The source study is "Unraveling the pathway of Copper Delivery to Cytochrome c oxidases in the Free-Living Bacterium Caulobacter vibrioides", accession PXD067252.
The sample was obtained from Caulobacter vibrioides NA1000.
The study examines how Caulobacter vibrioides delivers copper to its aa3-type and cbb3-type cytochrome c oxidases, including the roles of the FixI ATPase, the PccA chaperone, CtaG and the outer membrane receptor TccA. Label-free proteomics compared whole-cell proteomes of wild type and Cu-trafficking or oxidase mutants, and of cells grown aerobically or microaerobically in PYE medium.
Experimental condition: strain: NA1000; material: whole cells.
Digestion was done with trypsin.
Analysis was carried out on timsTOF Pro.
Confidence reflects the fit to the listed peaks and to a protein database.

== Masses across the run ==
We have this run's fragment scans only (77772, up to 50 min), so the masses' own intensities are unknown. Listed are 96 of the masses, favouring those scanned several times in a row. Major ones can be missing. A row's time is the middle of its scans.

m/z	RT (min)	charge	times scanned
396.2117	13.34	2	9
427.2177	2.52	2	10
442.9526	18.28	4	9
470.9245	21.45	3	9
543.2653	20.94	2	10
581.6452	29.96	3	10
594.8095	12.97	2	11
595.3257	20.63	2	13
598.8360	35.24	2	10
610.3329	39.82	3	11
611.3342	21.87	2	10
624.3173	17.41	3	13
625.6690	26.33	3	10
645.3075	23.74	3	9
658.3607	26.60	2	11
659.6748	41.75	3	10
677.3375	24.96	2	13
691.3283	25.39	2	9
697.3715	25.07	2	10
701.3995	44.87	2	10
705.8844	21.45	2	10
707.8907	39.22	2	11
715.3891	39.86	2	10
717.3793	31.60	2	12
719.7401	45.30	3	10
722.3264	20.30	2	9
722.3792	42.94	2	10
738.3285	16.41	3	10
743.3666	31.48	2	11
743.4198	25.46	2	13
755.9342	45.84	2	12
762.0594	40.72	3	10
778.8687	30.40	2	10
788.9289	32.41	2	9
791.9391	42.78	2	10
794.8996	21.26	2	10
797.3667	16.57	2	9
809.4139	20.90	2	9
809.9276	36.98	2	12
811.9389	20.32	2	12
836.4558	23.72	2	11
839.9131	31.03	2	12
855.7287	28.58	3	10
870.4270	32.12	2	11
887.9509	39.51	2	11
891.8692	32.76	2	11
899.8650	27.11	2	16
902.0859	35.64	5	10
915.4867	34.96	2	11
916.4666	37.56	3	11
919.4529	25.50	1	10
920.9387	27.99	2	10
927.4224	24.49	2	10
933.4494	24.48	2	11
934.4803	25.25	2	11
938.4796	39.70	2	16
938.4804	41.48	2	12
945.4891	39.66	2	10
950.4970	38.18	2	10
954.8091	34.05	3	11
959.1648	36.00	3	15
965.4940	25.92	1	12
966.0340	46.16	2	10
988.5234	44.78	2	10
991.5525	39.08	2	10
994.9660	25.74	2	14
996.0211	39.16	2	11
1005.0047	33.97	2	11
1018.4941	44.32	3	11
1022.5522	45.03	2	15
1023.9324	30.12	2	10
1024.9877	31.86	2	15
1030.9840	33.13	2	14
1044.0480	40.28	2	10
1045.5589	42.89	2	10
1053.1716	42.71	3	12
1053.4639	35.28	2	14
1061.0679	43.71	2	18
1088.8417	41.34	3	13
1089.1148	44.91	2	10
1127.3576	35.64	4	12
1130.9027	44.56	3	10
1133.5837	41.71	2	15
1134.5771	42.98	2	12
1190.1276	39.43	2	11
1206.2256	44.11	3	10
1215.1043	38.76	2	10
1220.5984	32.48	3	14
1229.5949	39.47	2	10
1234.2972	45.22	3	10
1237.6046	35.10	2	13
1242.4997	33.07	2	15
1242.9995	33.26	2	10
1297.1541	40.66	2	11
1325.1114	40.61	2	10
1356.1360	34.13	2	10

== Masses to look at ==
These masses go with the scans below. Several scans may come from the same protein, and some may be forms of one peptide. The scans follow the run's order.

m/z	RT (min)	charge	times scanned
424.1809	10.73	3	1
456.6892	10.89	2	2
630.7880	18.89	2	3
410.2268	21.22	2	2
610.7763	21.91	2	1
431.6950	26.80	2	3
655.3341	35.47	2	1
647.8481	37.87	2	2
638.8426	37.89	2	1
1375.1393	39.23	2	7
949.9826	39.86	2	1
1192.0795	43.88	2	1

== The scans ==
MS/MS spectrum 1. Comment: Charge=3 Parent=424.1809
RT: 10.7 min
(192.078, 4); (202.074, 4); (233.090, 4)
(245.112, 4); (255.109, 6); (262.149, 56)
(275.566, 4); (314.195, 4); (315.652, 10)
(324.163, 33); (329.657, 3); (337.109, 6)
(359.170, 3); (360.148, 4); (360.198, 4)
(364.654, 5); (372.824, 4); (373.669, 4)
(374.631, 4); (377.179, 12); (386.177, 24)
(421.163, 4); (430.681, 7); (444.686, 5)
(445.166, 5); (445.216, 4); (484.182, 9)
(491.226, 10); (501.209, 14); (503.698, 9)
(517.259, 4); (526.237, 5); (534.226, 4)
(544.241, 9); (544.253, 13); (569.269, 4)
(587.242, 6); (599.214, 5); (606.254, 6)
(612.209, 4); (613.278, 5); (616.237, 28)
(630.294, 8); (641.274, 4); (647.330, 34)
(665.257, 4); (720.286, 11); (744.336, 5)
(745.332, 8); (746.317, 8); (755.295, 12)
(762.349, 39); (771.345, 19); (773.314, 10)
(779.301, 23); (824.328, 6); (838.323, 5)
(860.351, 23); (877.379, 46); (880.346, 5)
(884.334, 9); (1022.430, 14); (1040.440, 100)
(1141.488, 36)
Peaks accounted for: 262.149 y2+, 377.179 y3+, 647.330 y5+, 324.163 y5++, 762.349 y6+, 877.379 y7+, 1040.440 y8+, 1141.488 y9+, 359.170 y3-H2O+, 360.148 y3-NH3+, 630.294 y5-NH3+, 315.652 y5-NH3++, 744.336 y6-H2O+, 745.332 y6-NH3+, 860.351 y7-NH3+, 430.681 y7-NH3++, 1022.430 y8-H2O+, 386.177 DNR internal, 501.209 DDNR internal
Proposed peptide: ETYDDNRDSR
Confidence in the match: 0.99

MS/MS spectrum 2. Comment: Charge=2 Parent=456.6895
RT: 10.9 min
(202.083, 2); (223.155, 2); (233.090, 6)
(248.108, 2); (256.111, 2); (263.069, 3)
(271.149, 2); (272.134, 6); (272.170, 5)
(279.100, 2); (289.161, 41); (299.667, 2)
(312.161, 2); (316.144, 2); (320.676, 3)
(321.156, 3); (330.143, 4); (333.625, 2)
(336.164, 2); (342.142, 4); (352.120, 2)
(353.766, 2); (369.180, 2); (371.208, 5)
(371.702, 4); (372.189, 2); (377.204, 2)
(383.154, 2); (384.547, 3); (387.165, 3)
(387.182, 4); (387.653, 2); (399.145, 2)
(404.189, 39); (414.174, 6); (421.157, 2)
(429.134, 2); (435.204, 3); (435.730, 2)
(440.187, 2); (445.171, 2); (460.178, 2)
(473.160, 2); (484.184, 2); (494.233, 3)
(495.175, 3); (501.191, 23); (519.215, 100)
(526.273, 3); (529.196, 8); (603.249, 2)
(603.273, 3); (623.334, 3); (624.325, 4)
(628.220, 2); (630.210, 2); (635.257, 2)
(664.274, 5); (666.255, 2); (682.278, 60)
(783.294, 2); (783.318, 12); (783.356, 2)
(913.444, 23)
Compared with scan 1, the neutral mass is about 358.16 Da lighter. Shifted by that mass: that scan's y6+ to 404.189 (y3+ here), y7+ to 519.215 (y4+ here), y8+ to 682.278 (y5+ here).
Peaks accounted for: 289.161 y2+, 404.189 y3+, 519.215 y4+, 682.278 y5+, 271.149 y2-H2O+, 272.134 y2-NH3+, 387.165 y3-NH3+, 664.274 y5-H2O+, 279.100 YD internal, 495.175 TYDD internal
Proposed peptide: ETYDDNR
Confidence in the match: 0.99

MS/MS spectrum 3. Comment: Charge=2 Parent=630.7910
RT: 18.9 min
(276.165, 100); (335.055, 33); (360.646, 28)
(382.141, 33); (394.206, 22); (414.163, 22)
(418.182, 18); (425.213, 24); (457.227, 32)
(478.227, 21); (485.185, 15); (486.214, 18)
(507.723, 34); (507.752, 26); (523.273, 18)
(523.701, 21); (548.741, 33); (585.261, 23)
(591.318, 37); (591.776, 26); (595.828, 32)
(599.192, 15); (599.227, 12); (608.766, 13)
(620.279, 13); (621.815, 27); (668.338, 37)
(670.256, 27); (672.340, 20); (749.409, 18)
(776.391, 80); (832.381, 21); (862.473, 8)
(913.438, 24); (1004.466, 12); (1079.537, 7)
Peaks accounted for: 276.165 y2+, 478.227 y4+, 591.318 y5+, 776.391 y7+, 913.438 y8+, 457.227 y8++, 507.752 y9++, 485.185 b4+, 599.227 b5+, 670.256 b6+
Proposed peptide: DMTHNAISN[+0.9840]TR
Confidence in the match: 0.90

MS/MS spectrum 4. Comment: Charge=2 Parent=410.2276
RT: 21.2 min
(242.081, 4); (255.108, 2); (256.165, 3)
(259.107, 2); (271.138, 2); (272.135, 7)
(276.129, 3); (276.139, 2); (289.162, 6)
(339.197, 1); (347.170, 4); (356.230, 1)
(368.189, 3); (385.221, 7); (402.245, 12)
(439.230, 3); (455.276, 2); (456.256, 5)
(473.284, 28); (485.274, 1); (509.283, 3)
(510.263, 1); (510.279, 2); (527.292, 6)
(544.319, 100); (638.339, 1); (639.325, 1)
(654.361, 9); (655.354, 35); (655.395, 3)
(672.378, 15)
Peaks accounted for: 289.162 y2+, 402.245 y3+, 473.284 y4+, 544.319 y5+, 672.378 y6+, 347.170 b3+, 272.135 y2-NH3+, 385.221 y3-NH3+, 456.256 y4-NH3+, 527.292 y5-NH3+, 655.354 y6-NH3+, 259.107 b2-NH3+, 256.165 AAL internal, 271.138 QAA internal
Proposed peptide: FQAALNR
Confidence in the match: 0.99

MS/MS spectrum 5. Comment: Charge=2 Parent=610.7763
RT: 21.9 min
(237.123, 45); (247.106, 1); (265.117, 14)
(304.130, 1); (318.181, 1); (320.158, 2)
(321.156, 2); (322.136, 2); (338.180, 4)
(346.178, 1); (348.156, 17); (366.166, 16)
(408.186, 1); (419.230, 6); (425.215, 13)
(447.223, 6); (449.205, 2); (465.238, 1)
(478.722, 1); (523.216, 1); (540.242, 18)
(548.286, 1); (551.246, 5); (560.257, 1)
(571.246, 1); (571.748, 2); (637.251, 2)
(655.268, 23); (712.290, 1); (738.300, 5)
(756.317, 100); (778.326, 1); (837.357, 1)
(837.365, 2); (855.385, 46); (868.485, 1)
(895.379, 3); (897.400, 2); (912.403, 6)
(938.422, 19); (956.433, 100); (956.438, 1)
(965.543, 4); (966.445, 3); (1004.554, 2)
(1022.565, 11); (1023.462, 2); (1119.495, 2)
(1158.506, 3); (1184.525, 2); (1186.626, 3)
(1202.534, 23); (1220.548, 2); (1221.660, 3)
Peaks accounted for: 338.180 y2+, 425.215 y3+, 540.242 y4+, 655.268 y5+, 756.317 y6+, 855.385 y7+, 956.433 y8+, 478.722 y8++, 1119.495 y9+, 560.257 y9++, 265.117 b2+, 366.166 b3+, 465.238 b4+, 321.156 y2-NH3+, 408.186 y3-NH3+, 523.216 y4-NH3+, 738.300 y6-H2O+, 938.422 y8-H2O+, 551.246 y9-H2O++, 247.106 b2-H2O+, 348.156 b3-H2O+, 447.223 b4-H2O+, 778.326 b7-H2O+, 237.123 a2+, 1220.548 precursor+
Proposed peptide: TYTVTDDSYR
Confidence in the match: 0.99

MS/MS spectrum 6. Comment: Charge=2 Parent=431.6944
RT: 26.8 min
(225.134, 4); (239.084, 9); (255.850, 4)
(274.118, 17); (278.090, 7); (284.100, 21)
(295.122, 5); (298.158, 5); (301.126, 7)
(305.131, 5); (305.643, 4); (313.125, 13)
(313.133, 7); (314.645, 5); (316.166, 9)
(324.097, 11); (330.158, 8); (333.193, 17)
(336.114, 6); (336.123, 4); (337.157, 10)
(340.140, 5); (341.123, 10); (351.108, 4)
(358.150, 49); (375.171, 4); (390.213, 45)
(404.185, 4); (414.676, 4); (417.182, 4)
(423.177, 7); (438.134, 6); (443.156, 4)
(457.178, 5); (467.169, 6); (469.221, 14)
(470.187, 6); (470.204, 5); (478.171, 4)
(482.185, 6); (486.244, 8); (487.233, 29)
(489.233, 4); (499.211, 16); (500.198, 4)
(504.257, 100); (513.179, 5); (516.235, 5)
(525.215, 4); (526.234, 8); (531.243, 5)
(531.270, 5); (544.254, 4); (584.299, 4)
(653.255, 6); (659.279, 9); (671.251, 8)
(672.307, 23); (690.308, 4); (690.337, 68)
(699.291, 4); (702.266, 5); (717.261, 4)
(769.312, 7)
Peaks accounted for: 333.193 y2+, 390.213 y3+, 504.257 y4+, 690.337 y5+, 316.166 y2-NH3+, 486.244 y4-H2O+, 487.233 y4-NH3+, 337.157 y5-NH3++, 341.123 b3-H2O+, 513.179 b5-NH3+, 423.177 precursor-NH3++, 358.150 WNG internal
Proposed peptide: GDWNGWK
Confidence in the match: 0.98

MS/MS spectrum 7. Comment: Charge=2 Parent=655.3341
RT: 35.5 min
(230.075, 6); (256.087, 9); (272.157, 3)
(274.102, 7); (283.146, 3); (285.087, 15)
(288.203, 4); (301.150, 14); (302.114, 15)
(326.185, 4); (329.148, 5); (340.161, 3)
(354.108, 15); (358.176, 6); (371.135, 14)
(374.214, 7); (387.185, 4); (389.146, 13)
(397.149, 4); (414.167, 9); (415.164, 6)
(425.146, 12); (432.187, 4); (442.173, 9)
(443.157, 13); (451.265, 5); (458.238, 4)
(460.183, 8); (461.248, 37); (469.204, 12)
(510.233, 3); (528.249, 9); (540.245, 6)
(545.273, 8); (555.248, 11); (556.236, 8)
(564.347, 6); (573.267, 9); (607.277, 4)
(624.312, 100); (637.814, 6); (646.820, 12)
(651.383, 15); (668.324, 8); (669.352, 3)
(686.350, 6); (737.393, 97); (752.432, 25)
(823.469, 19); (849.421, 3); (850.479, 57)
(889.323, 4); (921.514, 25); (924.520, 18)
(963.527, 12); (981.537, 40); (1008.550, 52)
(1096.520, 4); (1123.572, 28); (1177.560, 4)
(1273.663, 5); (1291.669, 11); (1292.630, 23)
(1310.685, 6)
Peaks accounted for: 374.214 y3+, 461.248 y4+, 624.312 y5+, 737.393 y6+, 850.479 y7+, 921.514 y8+, 1008.550 y9+, 1123.572 y10+, 302.114 b2+, 389.146 b3+, 460.183 b4+, 573.267 b5+, 686.350 b6+, 849.421 b7+, 371.135 b3-H2O+, 442.173 b4-H2O+, 432.187 a4+, 545.273 a5+, 646.820 precursor-NH3++, 274.102 DSA internal, 387.185 DSAL internal
Proposed peptide: WDSALLYSQAR
Confidence in the match: 0.99

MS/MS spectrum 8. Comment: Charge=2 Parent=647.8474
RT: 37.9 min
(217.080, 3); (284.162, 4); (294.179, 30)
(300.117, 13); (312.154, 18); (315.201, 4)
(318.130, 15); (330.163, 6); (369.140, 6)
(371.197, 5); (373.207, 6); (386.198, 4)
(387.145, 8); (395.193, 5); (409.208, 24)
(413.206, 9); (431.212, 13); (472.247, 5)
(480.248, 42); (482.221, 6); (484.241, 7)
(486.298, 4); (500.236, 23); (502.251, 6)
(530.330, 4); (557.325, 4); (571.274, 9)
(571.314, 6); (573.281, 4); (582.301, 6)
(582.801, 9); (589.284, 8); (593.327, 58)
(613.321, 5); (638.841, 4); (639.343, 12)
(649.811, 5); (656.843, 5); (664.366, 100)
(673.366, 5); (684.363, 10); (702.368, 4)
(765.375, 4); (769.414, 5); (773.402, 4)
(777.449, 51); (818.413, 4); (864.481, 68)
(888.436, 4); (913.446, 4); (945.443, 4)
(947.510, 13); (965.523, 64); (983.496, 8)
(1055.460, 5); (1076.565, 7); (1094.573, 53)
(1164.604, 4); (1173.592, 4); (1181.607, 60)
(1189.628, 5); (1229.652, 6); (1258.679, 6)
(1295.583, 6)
Peaks accounted for: 294.179 y2+, 409.208 y3+, 480.248 y4+, 593.327 y5+, 664.366 y6+, 777.449 y7+, 864.481 y8+, 965.523 y9+, 1094.573 y10+, 1181.607 y11+, 330.163 b3+, 431.212 b4+, 702.368 b7+, 947.510 y9-H2O+, 1076.565 y10-H2O+, 582.301 y11-H2O++, 582.801 y11-NH3++, 312.154 b3-H2O+, 413.206 b4-H2O+, 500.236 b5-H2O+, 613.321 b6-H2O+, 684.363 b7-H2O+, 983.496 b10-H2O+, 638.841 precursor-H2O++, 639.343 precursor-NH3++, 217.080 SE internal, 300.117 SET-H2O internal, 318.130 SET internal, 373.207 TSLA internal
Proposed peptide: ISETSLALADFK
Confidence in the match: 0.99

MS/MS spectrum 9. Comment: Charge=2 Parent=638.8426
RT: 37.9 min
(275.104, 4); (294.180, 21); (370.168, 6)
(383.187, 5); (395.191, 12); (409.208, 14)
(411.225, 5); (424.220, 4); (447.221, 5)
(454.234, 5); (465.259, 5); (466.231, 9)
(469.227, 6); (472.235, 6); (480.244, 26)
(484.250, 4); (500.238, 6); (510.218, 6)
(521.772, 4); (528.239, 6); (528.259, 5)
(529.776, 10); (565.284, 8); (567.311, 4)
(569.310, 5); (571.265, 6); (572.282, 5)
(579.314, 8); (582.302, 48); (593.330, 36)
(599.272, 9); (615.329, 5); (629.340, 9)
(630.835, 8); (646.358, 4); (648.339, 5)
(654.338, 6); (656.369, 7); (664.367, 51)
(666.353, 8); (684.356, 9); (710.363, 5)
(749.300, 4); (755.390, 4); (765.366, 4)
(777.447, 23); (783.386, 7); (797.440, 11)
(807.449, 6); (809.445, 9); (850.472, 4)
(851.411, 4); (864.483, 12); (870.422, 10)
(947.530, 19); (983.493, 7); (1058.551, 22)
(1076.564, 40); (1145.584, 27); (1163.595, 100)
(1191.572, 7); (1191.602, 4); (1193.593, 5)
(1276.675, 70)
Relative to scan 8, the neutral mass is about 18.01 Da lighter. Recurring here: that scan's y2+, y3+, y4+, y5+, y6+, y7+ and y8+. Moved by the same mass: that scan's b7+ to 684.356, y10+ to 1076.564, y11+ to 1163.595.
Peaks accounted for: 294.180 y2+, 409.208 y3+, 480.244 y4+, 593.330 y5+, 664.367 y6+, 777.447 y7+, 864.483 y8+, 1076.564 y10+, 1163.595 y11+, 582.302 y11++, 500.238 b5+, 684.356 b7+, 797.440 b8+, 646.358 y6-H2O+, 465.259 y9-H2O++, 1058.551 y10-H2O+, 529.776 y10-H2O++, 1145.584 y11-H2O+, 395.191 b4-H2O+, 666.353 b7-H2O+, 850.472 b9-H2O+, 1276.675 precursor+, 447.221 LADF internal
Proposed peptide: ISET[-18.0106]SLALADFK
Confidence in the match: 0.85

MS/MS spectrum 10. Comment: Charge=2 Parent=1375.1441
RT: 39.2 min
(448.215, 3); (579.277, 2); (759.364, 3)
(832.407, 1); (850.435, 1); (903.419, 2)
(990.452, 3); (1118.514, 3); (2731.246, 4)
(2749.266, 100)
Peaks accounted for: 448.215 y4+, 759.364 y7+, 903.419 y9+, 990.452 y10+, 1118.514 y12+, 579.277 b5+, 850.435 b8+, 2749.266 precursor+
Proposed peptide: YTNTVTGLTYATDVMGASGSPDVSADR
Confidence in the match: 0.90

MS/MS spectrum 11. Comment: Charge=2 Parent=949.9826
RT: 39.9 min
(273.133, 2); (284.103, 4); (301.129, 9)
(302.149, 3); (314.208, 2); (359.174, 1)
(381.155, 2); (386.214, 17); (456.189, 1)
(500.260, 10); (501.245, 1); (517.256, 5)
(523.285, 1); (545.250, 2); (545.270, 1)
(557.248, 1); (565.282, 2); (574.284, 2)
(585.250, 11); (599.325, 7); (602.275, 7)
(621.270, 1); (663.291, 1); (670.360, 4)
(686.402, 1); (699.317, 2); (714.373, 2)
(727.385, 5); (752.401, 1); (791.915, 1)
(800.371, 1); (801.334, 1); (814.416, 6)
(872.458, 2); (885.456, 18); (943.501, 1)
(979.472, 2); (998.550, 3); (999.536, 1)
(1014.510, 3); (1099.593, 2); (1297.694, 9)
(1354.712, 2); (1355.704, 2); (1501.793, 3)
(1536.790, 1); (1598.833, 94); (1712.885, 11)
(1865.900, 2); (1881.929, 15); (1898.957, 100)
Peaks accounted for: 386.214 y3+, 500.260 y4+, 599.325 y5+, 670.360 y6+, 727.385 y7+, 814.416 y8+, 885.456 y9+, 998.550 y10+, 1099.593 y11+, 1297.694 y13+, 1354.712 y14+, 1501.793 y15+, 1598.833 y16+, 1712.885 y17+, 301.129 b2+, 545.250 b4+, 602.275 b5+, 699.317 b6+, 800.371 b7+, 1014.510 b9+, 284.103 b2-NH3+, 381.155 b3-NH3+, 585.250 b5-NH3+, 273.133 a2+, 517.256 a4+, 1898.957 precursor+, 302.149 PFG internal, 359.174 NPF internal, 1355.704 y14+ isotope
Proposed peptide: WNPFGPTTLASGAVNPNR
Confidence in the match: 0.99

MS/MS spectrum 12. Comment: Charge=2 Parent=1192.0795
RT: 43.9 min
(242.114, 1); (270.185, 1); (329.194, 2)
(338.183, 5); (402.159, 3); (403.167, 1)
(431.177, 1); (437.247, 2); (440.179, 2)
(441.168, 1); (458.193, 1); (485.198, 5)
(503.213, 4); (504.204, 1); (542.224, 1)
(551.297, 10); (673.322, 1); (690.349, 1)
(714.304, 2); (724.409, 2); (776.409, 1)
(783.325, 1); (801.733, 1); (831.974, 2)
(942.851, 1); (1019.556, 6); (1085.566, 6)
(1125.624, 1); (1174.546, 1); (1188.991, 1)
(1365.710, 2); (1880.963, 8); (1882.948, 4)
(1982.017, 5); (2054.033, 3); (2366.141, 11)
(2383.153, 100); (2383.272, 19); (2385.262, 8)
Peaks accounted for: 338.183 y2+, 437.247 y3+, 551.297 y4+, 1125.624 y9+, 1880.963 y16+, 1982.017 y17+, 402.159 b5+, 503.213 b6+, 714.304 b8+, 485.198 b6-H2O+, 783.325 b9-H2O+, 2383.153 precursor+, 542.224 PNSQD internal
Proposed peptide: SGADATPNSQDTINSFLINVYR
Confidence in the match: 0.90

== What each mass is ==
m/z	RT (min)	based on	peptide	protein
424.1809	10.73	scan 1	ETYDDNRDSR	TonB-dependent outer membrane receptor (A0A0H3C8G9)
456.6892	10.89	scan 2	ETYDDNR	TonB-dependent outer membrane receptor (A0A0H3C8G9)
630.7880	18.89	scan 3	DMTHNAISN[+0.9840]TR	TonB-dependent outer membrane receptor (A0A0H3C8G9)
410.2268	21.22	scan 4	FQAALNR	TonB-dependent outer membrane receptor (A0A0H3C8G9)
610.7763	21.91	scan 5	TYTVTDDSYR	TonB-dependent outer membrane receptor (A0A0H3C8G9)
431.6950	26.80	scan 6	GDWNGWK	TonB-dependent outer membrane receptor (A0A0H3C8G9)
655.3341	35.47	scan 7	WDSALLYSQAR	TonB-dependent outer membrane receptor (A0A0H3C8G9)
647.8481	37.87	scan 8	ISETSLALADFK	TonB-dependent outer membrane receptor (A0A0H3C8G9)
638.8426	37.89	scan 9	ISET[-18.0106]SLALADFK	TonB-dependent outer membrane receptor (A0A0H3C8G9)
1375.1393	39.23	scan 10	YTNTVTGLTYATDVMGASGSPDVSADR	TonB-dependent outer membrane receptor (A0A0H3C8G9)
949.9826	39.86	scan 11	WNPFGPTTLASGAVNPNR	TonB-dependent outer membrane receptor (A0A0H3C8G9)
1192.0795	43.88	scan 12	SGADATPNSQDTINSFLINVYR	TonB-dependent outer membrane receptor (A0A0H3C8G9)

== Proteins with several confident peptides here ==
- Scans 1, 2, 3, 4, 5, 6, 7, 8, 9, 10, 11 and 12: 11 peptides of TonB-dependent outer membrane receptor (CCNA_01034, A0A0H3C8G9). These scans cover residues 489-506, 534-543, 550-567, 570-587, 605-638, 663-672 and 679-705 of its 1094 residues.